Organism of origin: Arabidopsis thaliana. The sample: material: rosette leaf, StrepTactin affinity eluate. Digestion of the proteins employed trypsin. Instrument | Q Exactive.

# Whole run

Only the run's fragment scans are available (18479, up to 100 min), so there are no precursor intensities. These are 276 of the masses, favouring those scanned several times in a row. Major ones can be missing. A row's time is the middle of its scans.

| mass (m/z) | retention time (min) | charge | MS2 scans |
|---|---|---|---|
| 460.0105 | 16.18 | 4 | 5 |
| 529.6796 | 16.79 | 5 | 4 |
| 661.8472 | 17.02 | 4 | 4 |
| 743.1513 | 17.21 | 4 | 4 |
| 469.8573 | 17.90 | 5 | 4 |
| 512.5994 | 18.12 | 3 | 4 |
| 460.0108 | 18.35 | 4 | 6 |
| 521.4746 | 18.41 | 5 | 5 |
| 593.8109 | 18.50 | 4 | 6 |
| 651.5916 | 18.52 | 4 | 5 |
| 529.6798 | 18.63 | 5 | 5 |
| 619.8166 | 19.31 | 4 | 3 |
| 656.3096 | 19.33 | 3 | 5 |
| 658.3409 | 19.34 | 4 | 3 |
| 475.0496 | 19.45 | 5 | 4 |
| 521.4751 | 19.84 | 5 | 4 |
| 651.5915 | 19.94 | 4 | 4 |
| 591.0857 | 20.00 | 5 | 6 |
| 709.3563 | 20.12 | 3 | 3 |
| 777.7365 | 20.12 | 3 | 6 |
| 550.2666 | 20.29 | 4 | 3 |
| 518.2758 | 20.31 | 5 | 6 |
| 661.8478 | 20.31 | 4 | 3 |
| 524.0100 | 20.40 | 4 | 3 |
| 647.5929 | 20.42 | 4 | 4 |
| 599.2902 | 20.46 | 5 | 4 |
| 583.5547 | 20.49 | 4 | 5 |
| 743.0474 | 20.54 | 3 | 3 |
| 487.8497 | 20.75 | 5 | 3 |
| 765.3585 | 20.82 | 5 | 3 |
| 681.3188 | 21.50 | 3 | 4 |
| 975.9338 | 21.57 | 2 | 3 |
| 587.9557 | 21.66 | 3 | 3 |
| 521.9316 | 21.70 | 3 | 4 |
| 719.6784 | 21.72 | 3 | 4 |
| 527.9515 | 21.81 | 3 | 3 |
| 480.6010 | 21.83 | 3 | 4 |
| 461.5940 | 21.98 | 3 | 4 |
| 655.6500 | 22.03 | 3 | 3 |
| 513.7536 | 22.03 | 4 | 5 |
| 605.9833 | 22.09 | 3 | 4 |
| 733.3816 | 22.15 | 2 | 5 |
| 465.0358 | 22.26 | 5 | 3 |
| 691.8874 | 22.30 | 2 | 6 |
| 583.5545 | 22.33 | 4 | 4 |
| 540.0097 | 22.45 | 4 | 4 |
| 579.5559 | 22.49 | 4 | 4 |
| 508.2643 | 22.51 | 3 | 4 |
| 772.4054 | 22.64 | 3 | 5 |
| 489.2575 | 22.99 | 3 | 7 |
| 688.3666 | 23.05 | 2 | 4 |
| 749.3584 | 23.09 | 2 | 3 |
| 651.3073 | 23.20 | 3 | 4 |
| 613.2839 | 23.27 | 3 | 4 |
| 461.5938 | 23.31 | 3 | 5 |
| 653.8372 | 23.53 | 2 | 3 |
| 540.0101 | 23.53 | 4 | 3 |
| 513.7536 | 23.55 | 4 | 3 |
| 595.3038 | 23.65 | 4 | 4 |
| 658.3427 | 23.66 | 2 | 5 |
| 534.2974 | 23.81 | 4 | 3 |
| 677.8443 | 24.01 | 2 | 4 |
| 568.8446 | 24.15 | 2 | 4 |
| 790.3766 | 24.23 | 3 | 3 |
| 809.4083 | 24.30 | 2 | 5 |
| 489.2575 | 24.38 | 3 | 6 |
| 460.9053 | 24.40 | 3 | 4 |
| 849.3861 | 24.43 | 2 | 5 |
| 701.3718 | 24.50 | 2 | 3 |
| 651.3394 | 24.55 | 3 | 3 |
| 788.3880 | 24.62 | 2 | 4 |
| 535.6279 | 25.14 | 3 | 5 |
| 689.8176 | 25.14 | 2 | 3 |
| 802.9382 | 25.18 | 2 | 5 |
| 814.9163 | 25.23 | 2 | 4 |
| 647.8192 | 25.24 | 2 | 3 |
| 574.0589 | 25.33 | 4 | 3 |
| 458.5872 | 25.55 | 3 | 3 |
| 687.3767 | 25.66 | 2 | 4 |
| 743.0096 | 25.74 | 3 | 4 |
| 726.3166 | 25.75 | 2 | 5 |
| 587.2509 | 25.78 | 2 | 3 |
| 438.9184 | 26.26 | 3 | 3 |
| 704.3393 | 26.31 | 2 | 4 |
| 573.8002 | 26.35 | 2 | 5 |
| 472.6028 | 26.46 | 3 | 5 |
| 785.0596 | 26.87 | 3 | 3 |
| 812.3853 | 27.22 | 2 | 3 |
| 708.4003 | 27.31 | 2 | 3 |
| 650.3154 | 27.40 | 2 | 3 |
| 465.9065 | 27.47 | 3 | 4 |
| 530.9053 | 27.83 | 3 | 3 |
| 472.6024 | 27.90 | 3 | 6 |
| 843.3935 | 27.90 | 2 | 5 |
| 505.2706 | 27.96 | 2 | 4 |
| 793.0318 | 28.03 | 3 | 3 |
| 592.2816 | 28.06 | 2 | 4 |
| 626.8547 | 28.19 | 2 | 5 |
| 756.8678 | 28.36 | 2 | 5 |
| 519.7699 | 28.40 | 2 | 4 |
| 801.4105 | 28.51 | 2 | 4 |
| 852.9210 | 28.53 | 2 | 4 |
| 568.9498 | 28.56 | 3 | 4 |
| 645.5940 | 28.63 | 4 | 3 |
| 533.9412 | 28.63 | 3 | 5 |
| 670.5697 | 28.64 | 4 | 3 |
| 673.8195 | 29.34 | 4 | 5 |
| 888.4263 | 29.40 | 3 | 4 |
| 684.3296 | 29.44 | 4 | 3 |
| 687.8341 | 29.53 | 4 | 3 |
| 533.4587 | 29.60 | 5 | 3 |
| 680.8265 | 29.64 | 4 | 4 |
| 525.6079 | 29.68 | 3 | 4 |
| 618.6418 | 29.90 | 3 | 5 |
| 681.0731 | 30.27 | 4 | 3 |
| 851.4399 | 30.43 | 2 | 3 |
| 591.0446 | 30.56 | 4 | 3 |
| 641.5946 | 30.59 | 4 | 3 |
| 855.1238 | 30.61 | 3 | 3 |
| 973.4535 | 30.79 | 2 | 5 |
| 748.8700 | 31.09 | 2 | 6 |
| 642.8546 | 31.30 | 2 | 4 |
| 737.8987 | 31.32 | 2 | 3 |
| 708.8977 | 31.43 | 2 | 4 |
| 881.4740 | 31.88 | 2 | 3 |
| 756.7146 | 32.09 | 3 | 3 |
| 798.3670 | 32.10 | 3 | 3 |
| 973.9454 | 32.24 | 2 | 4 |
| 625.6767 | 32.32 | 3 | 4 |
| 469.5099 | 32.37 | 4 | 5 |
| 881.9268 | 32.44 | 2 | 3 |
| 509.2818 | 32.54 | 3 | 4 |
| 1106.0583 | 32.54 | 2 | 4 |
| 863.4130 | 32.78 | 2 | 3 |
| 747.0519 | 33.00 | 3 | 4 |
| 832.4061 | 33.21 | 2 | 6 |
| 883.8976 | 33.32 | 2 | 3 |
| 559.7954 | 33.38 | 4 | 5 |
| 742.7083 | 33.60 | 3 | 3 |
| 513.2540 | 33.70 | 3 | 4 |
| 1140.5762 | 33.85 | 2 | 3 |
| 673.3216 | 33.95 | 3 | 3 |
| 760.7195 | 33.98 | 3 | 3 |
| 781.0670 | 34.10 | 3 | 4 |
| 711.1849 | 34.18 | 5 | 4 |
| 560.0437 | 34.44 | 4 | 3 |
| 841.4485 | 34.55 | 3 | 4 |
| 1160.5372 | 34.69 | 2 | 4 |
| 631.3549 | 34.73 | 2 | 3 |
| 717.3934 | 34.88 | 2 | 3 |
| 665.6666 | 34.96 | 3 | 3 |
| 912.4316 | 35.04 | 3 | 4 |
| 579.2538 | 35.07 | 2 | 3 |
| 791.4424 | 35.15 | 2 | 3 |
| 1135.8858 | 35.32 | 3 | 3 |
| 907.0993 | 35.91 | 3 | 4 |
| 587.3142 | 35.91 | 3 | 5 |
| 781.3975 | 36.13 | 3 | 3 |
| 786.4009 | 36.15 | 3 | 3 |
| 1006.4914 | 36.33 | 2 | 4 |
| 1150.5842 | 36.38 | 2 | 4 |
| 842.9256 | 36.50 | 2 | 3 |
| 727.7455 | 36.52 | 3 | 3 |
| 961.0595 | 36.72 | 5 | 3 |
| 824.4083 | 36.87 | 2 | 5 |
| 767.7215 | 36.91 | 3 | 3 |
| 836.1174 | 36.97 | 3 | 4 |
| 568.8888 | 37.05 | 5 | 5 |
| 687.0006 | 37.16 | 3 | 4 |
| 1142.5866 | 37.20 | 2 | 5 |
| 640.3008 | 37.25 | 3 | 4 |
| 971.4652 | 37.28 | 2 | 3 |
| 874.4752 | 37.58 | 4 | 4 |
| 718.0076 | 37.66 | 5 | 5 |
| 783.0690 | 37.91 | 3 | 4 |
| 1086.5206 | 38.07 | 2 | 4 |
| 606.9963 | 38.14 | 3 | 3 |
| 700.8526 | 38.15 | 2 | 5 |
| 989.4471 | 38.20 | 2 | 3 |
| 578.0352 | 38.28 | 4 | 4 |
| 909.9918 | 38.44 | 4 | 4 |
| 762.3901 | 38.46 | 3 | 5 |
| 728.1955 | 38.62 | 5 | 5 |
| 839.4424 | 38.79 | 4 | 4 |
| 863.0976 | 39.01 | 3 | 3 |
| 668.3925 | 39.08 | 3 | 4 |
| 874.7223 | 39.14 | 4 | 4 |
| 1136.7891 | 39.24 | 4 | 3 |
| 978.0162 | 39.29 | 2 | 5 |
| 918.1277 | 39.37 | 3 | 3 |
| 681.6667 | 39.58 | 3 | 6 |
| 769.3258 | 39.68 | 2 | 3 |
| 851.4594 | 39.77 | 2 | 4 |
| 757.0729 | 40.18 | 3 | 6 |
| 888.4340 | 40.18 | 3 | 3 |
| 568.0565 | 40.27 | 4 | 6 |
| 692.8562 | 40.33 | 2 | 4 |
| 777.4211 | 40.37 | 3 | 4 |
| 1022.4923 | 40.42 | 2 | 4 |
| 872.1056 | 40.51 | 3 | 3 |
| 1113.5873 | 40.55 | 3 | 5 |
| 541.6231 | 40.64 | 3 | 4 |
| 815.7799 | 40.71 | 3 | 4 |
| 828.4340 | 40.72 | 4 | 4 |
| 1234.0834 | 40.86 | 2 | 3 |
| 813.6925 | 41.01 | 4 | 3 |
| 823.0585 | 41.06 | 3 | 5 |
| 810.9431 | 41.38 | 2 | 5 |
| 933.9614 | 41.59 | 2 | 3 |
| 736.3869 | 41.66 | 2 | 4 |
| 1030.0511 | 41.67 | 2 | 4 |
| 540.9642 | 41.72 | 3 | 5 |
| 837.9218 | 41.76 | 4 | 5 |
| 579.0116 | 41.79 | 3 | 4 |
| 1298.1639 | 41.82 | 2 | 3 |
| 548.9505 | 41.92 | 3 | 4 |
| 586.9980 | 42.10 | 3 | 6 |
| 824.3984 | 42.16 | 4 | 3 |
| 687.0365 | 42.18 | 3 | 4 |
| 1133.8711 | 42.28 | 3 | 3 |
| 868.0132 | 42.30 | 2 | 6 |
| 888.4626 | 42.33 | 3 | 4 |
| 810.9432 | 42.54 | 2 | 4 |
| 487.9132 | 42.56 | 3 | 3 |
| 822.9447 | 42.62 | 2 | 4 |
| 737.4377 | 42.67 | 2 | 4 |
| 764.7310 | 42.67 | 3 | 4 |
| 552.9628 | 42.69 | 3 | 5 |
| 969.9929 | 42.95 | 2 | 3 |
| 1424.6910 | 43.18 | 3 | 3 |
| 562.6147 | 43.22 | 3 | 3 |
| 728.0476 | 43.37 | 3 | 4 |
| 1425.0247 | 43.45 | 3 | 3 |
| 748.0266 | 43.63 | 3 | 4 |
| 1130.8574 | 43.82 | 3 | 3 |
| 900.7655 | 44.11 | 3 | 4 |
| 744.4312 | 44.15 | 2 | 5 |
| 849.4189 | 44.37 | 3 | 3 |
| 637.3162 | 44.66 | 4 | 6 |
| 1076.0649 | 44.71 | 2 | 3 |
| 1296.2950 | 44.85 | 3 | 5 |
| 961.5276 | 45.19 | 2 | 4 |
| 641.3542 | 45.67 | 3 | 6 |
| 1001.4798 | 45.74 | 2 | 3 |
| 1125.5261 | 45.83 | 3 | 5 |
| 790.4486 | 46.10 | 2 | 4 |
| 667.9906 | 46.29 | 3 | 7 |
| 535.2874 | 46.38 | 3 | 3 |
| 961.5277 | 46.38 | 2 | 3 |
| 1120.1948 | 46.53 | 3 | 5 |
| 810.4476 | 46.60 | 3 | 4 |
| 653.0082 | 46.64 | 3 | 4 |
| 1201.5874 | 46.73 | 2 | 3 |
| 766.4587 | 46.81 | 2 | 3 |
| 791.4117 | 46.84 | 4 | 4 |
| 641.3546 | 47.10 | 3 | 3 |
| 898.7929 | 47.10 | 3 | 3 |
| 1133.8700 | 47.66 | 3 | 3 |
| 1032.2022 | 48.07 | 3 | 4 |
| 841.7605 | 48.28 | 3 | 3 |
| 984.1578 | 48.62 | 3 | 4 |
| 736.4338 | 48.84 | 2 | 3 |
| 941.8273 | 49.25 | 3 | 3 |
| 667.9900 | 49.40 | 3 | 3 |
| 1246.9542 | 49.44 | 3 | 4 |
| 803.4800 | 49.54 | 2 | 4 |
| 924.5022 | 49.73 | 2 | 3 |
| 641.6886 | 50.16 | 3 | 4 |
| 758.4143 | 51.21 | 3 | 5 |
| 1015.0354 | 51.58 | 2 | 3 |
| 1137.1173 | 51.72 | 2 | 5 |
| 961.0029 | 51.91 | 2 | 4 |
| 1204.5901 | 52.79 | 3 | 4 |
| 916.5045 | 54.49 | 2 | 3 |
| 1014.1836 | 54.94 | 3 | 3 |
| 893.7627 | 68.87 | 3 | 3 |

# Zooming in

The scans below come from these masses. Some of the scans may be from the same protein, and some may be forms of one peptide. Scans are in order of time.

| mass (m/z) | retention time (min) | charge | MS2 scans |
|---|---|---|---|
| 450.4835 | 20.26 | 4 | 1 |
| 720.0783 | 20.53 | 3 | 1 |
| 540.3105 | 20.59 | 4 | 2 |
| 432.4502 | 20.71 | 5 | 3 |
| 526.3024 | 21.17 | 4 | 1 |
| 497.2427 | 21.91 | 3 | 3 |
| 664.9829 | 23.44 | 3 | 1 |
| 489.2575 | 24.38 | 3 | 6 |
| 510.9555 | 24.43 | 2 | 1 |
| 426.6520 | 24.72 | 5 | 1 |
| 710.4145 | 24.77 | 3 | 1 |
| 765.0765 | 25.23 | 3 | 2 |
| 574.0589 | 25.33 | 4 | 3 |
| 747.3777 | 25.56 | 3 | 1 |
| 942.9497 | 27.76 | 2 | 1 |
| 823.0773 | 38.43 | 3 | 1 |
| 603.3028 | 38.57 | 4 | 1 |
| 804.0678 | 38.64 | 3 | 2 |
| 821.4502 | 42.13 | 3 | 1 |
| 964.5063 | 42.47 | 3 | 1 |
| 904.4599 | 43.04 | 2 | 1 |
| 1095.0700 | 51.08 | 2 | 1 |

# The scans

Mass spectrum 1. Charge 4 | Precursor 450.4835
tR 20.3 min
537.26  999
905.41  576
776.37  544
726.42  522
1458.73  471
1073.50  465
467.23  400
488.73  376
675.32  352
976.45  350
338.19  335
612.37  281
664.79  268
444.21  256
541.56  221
Putative peptide: GIIKAENPAETAHEYR (very strong)
Interpreted peaks:
- y2+, 338.19
- y7-H2O++, 444.21
- y3+, 467.23
- y8++, 488.73
- y9++, 537.26
- b6+, 612.37
- y5+, 675.32
- b7+, 726.42
- y6+, 776.37
- y7+, 905.41
- y8+, 976.45
- y9+, 1073.50

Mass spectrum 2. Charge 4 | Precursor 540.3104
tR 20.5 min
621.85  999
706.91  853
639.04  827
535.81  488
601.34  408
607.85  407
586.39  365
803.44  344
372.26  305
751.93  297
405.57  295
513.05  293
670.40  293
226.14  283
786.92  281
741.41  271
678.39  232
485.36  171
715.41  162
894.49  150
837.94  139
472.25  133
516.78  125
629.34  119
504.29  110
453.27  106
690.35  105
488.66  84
Putative peptide: no reliable match

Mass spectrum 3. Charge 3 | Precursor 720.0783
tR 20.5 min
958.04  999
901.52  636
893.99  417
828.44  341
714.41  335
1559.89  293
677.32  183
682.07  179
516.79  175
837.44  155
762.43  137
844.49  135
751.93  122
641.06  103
Putative peptide: DKLNK[+57.0215]YGRPLLGC[+57.0215]TIKPK (weak)
Interpreted peaks:
- b8++, 516.79
- prec-NH3+++, 714.41
- y13++, 751.93
- b14-H2O++, 828.44
- b14++, 837.44
- y14++, 844.49
- b15++, 893.99
- y15++, 901.52
- b16++, 958.04

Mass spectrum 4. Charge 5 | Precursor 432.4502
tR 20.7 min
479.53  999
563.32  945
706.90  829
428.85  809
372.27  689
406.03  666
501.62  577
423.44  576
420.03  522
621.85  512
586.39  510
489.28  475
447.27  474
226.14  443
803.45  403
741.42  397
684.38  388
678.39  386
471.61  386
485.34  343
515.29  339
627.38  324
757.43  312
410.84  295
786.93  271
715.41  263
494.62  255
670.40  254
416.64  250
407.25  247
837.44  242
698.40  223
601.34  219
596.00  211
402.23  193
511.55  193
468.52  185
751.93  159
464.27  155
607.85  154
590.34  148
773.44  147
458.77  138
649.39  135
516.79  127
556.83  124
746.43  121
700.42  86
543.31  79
Putative peptide: none found

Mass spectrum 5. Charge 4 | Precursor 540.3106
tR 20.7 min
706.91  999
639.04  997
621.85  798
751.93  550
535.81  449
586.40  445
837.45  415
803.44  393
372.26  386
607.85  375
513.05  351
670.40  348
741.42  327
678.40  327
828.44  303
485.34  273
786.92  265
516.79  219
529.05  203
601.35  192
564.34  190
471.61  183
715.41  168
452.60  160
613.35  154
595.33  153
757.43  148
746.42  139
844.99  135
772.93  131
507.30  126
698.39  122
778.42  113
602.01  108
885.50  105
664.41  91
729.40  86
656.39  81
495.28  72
Putative peptide: none found

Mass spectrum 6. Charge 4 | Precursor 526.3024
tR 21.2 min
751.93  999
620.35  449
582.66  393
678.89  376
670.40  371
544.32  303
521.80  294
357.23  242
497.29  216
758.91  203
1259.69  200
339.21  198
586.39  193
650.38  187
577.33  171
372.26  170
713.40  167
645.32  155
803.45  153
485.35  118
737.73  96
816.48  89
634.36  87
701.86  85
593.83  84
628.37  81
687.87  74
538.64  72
Putative peptide: DKLN[+0.9840]KYGRPLLGC[+57.0215]TIKPK (strong)
Interpreted peaks:
- b3-H2O+, 339.21
- y3+, 372.26
- y4+, 485.35
- prec-H2O++++, 521.80
- y14+++, 544.32
- y15+++, 582.66
- y5+, 586.39
- b10++, 593.83
- b16+++, 620.35
- b11++, 650.38
- y12++, 670.40
- b12++, 678.89
- y13++, 751.93
- b13++, 758.91
- y7+, 803.45

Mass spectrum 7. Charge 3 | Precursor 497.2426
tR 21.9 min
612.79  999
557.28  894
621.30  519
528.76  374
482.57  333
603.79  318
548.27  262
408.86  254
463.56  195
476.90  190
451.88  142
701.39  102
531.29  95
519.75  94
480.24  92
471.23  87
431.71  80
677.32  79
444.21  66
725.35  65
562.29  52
Putative peptide: TFQGPPHGIQVER and an aluminium ion in place of three protons (+23.958 Da), position not fixed by the fragments (strong)
Interpreted peaks:
- y7++, 431.71
- y12+++, 463.56
- y8-H2O++, 471.23
- y8++, 480.24
- y9-H2O++, 519.75
- y9++, 528.76
- y10-H2O++, 548.27
- y10++, 557.28
- y11-NH3++, 612.79
- y11++, 621.30
- y6+, 725.35

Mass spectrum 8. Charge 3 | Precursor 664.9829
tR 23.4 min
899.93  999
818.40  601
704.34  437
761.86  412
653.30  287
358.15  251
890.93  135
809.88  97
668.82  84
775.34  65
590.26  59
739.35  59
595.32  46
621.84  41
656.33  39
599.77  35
Putative peptide: GHYLNATPGTC[+57.0215]EEM[+15.9949]IKR (strong)
Interpreted peaks:
- b3+, 358.15
- b6+, 656.33
- b7-H2O+, 739.35
- y13++, 761.86
- y14-NH3++, 809.88
- y14++, 818.40
- y15-H2O++, 890.93
- y15++, 899.93

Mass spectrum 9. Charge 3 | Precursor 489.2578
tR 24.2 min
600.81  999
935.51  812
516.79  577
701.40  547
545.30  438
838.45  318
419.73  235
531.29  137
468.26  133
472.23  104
Relative to scan 7, the neutral mass is about 23.95 Da lighter. Moved by the same mass, divided by the ion's charge: that scan's y6+ to 701.40, y7++ to 419.73, y8++ to 468.26, y9++ to 516.79, y10++ to 545.30.
Putative peptide: TFQGPPHGIQVER (very strong)
Interpreted peaks:
- y7++, 419.73
- y8++, 468.26
- y9++, 516.79
- y4+, 531.29
- y10++, 545.30
- y11-NH3++, 600.81
- y6+, 701.40
- y7+, 838.45
- y8+, 935.51

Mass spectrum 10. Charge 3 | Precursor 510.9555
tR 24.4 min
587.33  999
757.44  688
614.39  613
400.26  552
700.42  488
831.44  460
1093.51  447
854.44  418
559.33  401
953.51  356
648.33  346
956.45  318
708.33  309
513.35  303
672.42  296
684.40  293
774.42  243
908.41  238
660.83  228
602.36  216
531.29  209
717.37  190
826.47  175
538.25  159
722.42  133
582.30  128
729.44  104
Putative peptide: YGRPLLGC[+57.0215]TIK[+27.9949]PK (strong)
Interpreted peaks:
- y3+, 400.26
- y4+, 513.35
- a5+, 559.33
- b5+, 587.33
- y5+, 614.39
- a6+, 672.42
- y12++, 684.40
- b6+, 700.42
- a7+, 729.44
- b7+, 757.44
- y6+, 774.42
- y7+, 831.44

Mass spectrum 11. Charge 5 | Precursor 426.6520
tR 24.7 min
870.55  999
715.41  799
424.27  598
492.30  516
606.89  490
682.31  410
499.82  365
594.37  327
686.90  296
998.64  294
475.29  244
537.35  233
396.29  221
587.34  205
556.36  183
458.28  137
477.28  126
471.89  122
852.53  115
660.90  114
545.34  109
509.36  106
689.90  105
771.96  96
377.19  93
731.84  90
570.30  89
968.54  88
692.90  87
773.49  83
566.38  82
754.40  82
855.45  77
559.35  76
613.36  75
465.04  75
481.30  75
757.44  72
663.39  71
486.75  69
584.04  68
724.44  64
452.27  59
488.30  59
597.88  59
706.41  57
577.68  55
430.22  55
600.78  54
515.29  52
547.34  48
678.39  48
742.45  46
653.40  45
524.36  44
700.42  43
Against scan 10, this peptide measures about 598.38 Da heavier. Recurring here: that scan's b6+ and b7+. Moved by the same mass: scan 10's y3+ to 998.64 (y9+ here).
Putative peptide: YGRPLLGC[+57.0215]TIKPK[+57.0215]LGLSAK (moderate)
Interpreted peaks:
- internal GRPL, 424.27
- y12+++, 458.28
- y13+++, 477.28
- y9++, 499.82
- internal IKPK[+57.0215], 524.36
- y10++, 556.36
- b5-NH3+, 570.30
- y11-H2O++, 597.88
- y11++, 606.89
- internal PK[+57.0215]LGLS, 653.40
- y12-NH3++, 678.39
- y12++, 686.90
- b6+, 700.42
- y13-H2O++, 706.41
- y13++, 715.41
- b7+, 757.44
- y14++, 771.96
- y7+, 773.49
- y8-H2O+, 852.53
- y8+, 870.55
- y9+, 998.64

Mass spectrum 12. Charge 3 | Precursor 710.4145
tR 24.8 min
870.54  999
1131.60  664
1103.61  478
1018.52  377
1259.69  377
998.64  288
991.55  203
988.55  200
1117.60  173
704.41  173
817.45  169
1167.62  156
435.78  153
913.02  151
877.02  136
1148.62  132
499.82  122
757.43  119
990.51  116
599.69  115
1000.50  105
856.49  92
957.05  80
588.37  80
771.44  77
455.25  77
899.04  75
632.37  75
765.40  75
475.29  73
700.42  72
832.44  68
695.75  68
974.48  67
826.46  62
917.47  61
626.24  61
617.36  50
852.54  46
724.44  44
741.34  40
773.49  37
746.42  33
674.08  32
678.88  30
Against scan 10, this peptide measures about 598.38 Da heavier. The peaks in common include scan 10's b6+ and b7+. Moved by the same mass: that scan's y3+ to 998.64 (y9+ here).
Putative peptide: YGRPLLGC[+57.0215]TIKPK[+57.0215]LGLSAK (strong)
Interpreted peaks:
- y8++, 435.78
- y5+, 475.29
- y9++, 499.82
- y6+, 588.37
- b12++, 678.88
- b6+, 700.42
- prec-H2O+++, 704.41
- b7+, 757.43
- b13++, 771.44
- y7+, 773.49
- y8-H2O+, 852.54
- b15++, 856.49
- y8+, 870.54
- y16++, 877.02
- b16++, 913.02
- b8+, 917.47
- y9+, 998.64
- b9-H2O+, 1000.50
- b9+, 1018.52
- a10+, 1103.61
- b10+, 1131.60
- b11+, 1259.69

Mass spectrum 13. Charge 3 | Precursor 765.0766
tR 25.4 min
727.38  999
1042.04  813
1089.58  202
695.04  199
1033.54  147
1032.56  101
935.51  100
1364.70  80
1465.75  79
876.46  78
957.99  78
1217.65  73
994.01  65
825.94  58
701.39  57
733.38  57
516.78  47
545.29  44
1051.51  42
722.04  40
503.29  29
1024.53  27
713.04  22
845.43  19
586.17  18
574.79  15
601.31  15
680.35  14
Compared with scan 9, this peptide measures about 827.46 Da heavier. Shared peaks include that scan's y6+, y8+, y9++ and y10++.
Putative peptide: IPPAYTK[+57.0215]TFQGPPHGIQVER (strong)
Interpreted peaks:
- y9++, 516.78
- y10++, 545.29
- y6+, 701.39
- y19+++, 727.38
- y13++, 733.38
- y14++, 825.94
- y15++, 876.46
- y8+, 935.51
- y16++, 957.99
- y9+, 1032.56
- y18-NH3++, 1033.54
- y18++, 1042.04
- y10+, 1089.58
- y11+, 1217.65
- y12+, 1364.70
- y13+, 1465.75

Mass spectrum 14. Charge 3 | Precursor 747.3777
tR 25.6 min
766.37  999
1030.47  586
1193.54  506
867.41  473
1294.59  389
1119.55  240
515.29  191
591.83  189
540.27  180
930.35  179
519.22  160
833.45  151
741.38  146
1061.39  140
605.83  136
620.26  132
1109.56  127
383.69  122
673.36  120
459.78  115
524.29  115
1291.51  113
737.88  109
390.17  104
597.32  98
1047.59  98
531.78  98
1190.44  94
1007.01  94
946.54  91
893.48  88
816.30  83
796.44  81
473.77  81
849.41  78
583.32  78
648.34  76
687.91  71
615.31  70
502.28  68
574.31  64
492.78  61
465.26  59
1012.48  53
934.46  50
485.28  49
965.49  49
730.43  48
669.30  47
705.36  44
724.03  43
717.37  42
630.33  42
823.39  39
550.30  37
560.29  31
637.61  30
Putative peptide: AGVKEYK[+57.0215]LTYYTPEYETK (weak) or AGVK[+57.0215]EYKLTYYTPEYETK (very weak)
The doubt is over which residue is modified.
Interpreted peaks, taking the likeliest candidate:
- y6++, 383.69
- b8-NH3++, 465.26
- b8++, 473.77
- b5+, 485.28
- b9-H2O++, 515.29
- b9++, 524.29
- y4+, 540.27
- b10-NH3++, 597.32
- b10++, 605.83
- internal PEYET, 620.26
- b6-H2O+, 630.33
- b6+, 648.34
- y5+, 669.30
- b12++, 737.88
- prec-H2O+++, 741.38
- y6+, 766.37
- b7+, 833.45
- y7-H2O+, 849.41
- y7+, 867.41
- b8+, 946.54
- y15++, 1007.01
- y8-H2O+, 1012.48
- y8+, 1030.47
- b9+, 1047.59
- y9+, 1193.54
- y10+, 1294.59

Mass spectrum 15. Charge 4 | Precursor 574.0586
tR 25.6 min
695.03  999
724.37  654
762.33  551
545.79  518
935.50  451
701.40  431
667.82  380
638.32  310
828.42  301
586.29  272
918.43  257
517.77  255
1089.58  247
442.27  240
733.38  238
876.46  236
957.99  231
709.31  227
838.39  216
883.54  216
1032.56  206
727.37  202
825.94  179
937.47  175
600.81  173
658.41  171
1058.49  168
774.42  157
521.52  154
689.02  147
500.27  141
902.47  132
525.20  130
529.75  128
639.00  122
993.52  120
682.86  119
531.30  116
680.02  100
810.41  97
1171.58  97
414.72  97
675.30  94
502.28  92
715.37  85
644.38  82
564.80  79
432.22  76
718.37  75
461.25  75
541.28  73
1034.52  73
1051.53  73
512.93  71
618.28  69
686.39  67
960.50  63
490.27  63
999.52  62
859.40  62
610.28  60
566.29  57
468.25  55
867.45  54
Same neutral mass as scan 13, at another charge and at about the same time. The peaks in common include that scan's y8+, y9+, y10+, y13++, y14++, y15++, y16++ and y19+++.
Putative peptide: IPPAYTK[+57.0215]TFQGPPHGIQVER (strong)
Interpreted peaks:
- y8++, 468.25
- internal PPHGI, 502.28
- y18++++, 521.52
- y4+, 531.30
- y19++++, 545.79
- y11-NH3++, 600.81
- y16+++, 639.00
- y5+, 644.38
- y12++, 682.86
- y18+++, 695.03
- y6+, 701.40
- y13-H2O++, 724.37
- y19+++, 727.37
- y13++, 733.38
- y14++, 825.94
- y15-H2O++, 867.45
- y15++, 876.46
- y8+, 935.50
- b17-NH3++, 937.47
- y16++, 957.99
- y17++, 993.52
- y9+, 1032.56
- b19-NH3++, 1051.53
- y10+, 1089.58

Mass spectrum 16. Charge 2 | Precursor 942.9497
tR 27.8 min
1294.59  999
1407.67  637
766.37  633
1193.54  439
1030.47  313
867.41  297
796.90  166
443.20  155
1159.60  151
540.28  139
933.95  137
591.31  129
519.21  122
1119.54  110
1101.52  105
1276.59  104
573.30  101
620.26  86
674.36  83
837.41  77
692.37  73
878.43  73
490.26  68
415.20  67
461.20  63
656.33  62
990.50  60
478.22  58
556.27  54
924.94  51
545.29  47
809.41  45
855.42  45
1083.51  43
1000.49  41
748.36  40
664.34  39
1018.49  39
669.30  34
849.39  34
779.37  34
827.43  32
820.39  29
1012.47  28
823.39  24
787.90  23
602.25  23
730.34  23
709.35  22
Putative peptide: unidentified

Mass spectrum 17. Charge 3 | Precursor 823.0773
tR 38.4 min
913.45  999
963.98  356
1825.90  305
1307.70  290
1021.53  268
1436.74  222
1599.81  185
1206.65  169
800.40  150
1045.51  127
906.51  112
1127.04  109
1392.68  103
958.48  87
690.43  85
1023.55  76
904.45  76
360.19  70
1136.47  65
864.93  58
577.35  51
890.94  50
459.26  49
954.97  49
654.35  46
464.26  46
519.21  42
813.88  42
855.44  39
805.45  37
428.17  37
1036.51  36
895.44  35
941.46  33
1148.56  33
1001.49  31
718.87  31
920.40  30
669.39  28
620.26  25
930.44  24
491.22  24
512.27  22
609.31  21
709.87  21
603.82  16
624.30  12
Putative peptide: LTYYTPEYETK[+57.0215]DTDILAAFR (strong)
Interpreted peaks:
- b3-H2O+, 360.19
- y4+, 464.26
- internal PEYE, 519.21
- y5+, 577.35
- y10++, 603.82
- internal PEYET, 620.26
- b5-H2O+, 624.30
- y11++, 654.35
- y6+, 690.43
- y12-H2O++, 709.87
- y12++, 718.87
- y13++, 800.40
- y7+, 805.45
- y14++, 864.93
- y15-H2O++, 904.45
- y8+, 906.51
- y15++, 913.45
- y16-H2O++, 954.97
- y16++, 963.98
- y9+, 1021.53
- y17-H2O++, 1036.51
- y17++, 1045.51
- y18++, 1127.04
- y10+, 1206.65
- y11+, 1307.70
- y12+, 1436.74
- y13+, 1599.81
- y15+, 1825.90

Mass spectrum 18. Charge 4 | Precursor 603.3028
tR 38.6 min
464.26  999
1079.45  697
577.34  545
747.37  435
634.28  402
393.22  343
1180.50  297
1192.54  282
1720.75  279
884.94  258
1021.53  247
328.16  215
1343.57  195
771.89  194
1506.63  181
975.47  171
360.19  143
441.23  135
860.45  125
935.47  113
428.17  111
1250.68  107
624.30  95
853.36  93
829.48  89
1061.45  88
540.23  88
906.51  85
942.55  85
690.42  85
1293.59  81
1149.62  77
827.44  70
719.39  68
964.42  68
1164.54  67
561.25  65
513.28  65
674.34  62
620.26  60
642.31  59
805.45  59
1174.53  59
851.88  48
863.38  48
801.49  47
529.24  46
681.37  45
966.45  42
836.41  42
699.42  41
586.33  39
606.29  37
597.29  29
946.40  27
Compared with scan 17, this peptide measures about 57.03 Da lighter. Shared peaks include that scan's y4+, y5+, y7+, y8+ and y9+. Moved by the same mass, divided by the ion's charge: scan 17's y10+ to 1149.62, y11+ to 1250.68, y13++ to 771.89, y14++ to 836.41, y15++ to 884.94.
Putative peptide: LTYYTPEYETKDTDILAAFR (very strong)
Interpreted peaks:
- b3-H2O+, 360.19
- y3+, 393.22
- y4+, 464.26
- y5+, 577.34
- internal PEYET, 620.26
- b5-H2O+, 624.30
- b5+, 642.31
- y12-H2O++, 681.37
- y13++, 771.89
- y7+, 805.45
- y14++, 836.41
- b14-H2O++, 851.88
- y15++, 884.94
- y8+, 906.51
- y16++, 935.47
- y9+, 1021.53
- y10+, 1149.62
- y11+, 1250.68
- b14+, 1720.75

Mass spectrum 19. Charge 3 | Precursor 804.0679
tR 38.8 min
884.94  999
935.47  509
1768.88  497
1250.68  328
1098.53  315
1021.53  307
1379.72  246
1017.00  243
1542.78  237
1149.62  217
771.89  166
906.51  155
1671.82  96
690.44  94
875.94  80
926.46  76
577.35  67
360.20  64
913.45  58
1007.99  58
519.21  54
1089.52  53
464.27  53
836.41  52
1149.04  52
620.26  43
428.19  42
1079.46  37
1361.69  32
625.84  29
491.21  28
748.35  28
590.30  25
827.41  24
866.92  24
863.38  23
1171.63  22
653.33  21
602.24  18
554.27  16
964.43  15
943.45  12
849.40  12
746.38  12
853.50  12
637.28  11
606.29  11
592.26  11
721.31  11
Same neutral mass as scan 18, in a different charge state and at about the same time. Shared peaks include scan 18's y8+, y9+, y10+, y11+, y13++, y14++, y15++ and y16++.
Putative peptide: LTYYTPEYETKDTDILAAFR (very strong)
Interpreted peaks:
- internal YTPE, 491.21
- internal PEYE, 519.21
- y5+, 577.35
- internal PEYET, 620.26
- y11++, 625.84
- y6+, 690.44
- internal PEYETK, 748.35
- y13++, 771.89
- y14-H2O++, 827.41
- y14++, 836.41
- y15-H2O++, 875.94
- y15++, 884.94
- y8+, 906.51
- y16-H2O++, 926.46
- y16++, 935.47
- y17-H2O++, 1007.99
- y17++, 1017.00
- y9+, 1021.53
- y18-H2O++, 1089.52
- y18++, 1098.53
- y19++, 1149.04
- y10+, 1149.62
- y11+, 1250.68
- y12+, 1379.72
- y13+, 1542.78
- y14+, 1671.82
- y15+, 1768.88

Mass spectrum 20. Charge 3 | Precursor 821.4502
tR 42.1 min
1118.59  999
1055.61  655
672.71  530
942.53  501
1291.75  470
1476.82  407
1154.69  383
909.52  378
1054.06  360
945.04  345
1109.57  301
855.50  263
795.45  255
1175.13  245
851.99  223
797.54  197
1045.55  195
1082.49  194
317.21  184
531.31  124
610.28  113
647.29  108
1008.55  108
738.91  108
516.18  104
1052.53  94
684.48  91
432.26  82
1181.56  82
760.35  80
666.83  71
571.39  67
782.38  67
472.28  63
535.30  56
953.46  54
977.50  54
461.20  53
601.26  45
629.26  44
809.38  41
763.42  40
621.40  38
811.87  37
Putative peptide: ILEW[+31.9898]ADIINAHVISGPGIVDGLK (strong)
Interpreted peaks:
- y3+, 317.21
- y5+, 531.31
- y15++, 738.91
- b6+, 760.35
- y16++, 795.45
- y17++, 851.99
- y9+, 855.50
- y18++, 909.52
- y10+, 942.53
- y19++, 945.04
- y20-NH3++, 1045.55
- y20++, 1054.06
- y11+, 1055.61
- y21-H2O++, 1109.57
- y21++, 1118.59
- y12+, 1154.69
- y22++, 1175.13
- y13+, 1291.75
- y15+, 1476.82

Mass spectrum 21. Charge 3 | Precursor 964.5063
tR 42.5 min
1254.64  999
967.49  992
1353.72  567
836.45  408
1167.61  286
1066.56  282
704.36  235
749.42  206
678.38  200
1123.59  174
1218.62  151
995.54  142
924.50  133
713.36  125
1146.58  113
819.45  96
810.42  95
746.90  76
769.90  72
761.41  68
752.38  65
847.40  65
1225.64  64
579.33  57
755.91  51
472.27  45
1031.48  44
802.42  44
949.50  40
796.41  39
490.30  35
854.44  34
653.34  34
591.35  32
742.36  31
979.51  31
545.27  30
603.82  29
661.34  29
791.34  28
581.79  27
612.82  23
Putative peptide: LHLTNPTFAQTNSLVSTVMSASTTTLR (very strong)
Interpreted peaks:
- y4+, 490.30
- b5+, 579.33
- y5+, 591.35
- b11-H2O++, 603.82
- b11++, 612.82
- y6+, 678.38
- b13-H2O++, 704.36
- b13++, 713.36
- y7+, 749.42
- b14++, 769.90
- b15++, 819.45
- y8+, 836.45
- b16-NH3++, 854.44
- b8+, 924.50
- y9+, 967.49
- b9+, 995.54
- y10+, 1066.56
- b10+, 1123.59
- y11+, 1167.61
- y12+, 1254.64
- y13+, 1353.72

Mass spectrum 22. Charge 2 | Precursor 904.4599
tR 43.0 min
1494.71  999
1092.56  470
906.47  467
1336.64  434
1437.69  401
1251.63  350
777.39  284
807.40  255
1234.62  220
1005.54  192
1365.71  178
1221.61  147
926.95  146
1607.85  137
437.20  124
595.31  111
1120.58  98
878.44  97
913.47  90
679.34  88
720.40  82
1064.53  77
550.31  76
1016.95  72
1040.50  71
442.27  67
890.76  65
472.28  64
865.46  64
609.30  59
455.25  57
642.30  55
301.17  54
Putative peptide: ISIGTDESVVQEIFDR (very strong)
Interpreted peaks:
- b5+, 472.28
- y5+, 679.34
- y6+, 807.40
- y7+, 906.47
- y8+, 1005.54
- y9+, 1092.56
- y10+, 1221.61
- y11+, 1336.64
- y12+, 1437.69
- y13+, 1494.71

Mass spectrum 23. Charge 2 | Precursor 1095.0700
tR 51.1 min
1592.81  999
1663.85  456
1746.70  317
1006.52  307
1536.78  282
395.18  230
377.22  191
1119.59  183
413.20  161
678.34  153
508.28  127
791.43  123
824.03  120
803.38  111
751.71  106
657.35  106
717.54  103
Putative peptide: [-17.0265]-QTLSLAGTDSLLSQLATETTR (strong)
Interpreted peaks:
- y3+, 377.22
- b4+, 413.20
- b5-H2O+, 508.28
- y6+, 678.34
- y7+, 791.43
- y9+, 1006.52
- y10+, 1119.59
- y15+, 1592.81
- y16+, 1663.85

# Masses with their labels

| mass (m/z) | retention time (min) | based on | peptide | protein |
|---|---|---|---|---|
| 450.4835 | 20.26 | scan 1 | GIIKAENPAETAHEYR | PYRE-F |
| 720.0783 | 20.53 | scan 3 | DKLNK[+57.0215]YGRPLLGC[+57.0215]TIKPK (only a guess) | rbcL, if the peptide is right |
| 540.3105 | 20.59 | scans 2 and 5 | unknown | - |
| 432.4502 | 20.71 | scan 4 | unknown | - |
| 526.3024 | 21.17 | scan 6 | DKLN[+0.9840]KYGRPLLGC[+57.0215]TIKPK | rbcL |
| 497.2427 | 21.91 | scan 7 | TFQGPPHGIQVER plus an aluminium ion in place of three protons (+23.958 Da), site not determined | rbcL |
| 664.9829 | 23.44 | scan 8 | GHYLNATPGTC[+57.0215]EEM[+15.9949]IKR | a variant or close relative of rbcL |
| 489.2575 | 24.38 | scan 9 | TFQGPPHGIQVER | rbcL |
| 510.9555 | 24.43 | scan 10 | YGRPLLGC[+57.0215]TIK[+27.9949]PK | rbcL |
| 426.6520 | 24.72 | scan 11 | YGRPLLGC[+57.0215]TIKPK[+57.0215]LGLSAK (uncertain) | rbcL, if the peptide is right |
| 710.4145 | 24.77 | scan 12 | YGRPLLGC[+57.0215]TIKPK[+57.0215]LGLSAK | rbcL |
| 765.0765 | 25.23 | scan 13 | IPPAYTK[+57.0215]TFQGPPHGIQVER | rbcL |
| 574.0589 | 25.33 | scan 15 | IPPAYTK[+57.0215]TFQGPPHGIQVER | rbcL |
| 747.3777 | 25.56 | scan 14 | AGVKEYK[+57.0215]LTYYTPEYETK (uncertain) | rbcL, if the peptide is right |
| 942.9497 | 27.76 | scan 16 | unknown | - |
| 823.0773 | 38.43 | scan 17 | LTYYTPEYETK[+57.0215]DTDILAAFR | rbcL |
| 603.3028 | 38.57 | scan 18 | LTYYTPEYETKDTDILAAFR | rbcL |
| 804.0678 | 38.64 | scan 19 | LTYYTPEYETKDTDILAAFR | rbcL |
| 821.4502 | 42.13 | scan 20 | ILEW[+31.9898]ADIINAHVISGPGIVDGLK | PYRE-F |
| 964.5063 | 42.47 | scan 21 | LHLTNPTFAQTNSLVSTVMSASTTTLR | TUBG2 (or a close relative) |
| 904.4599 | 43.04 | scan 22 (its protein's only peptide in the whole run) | ISIGTDESVVQEIFDR | TAT3 (rests on one peptide) |
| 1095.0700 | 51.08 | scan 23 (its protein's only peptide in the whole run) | [-17.0265]-QTLSLAGTDSLLSQLATETTR | At5g41330 (rests on one peptide) |

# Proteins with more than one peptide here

- Scans 1 and 20: 2 peptides of Uridine 5'-monophosphate synthase (PYRE-F, Q42586). These scans cover residues 324-346 and 448-463 of its 476 residues.
- Scans 6, 7, 8, 9, 10, 12, 13, 15, 17, 18 and 19: 7 peptides of Ribulose bisphosphate carboxylase large chain (rbcL, O03042) or of its close relatives. Scans 3, 11 and 14 may belong here too.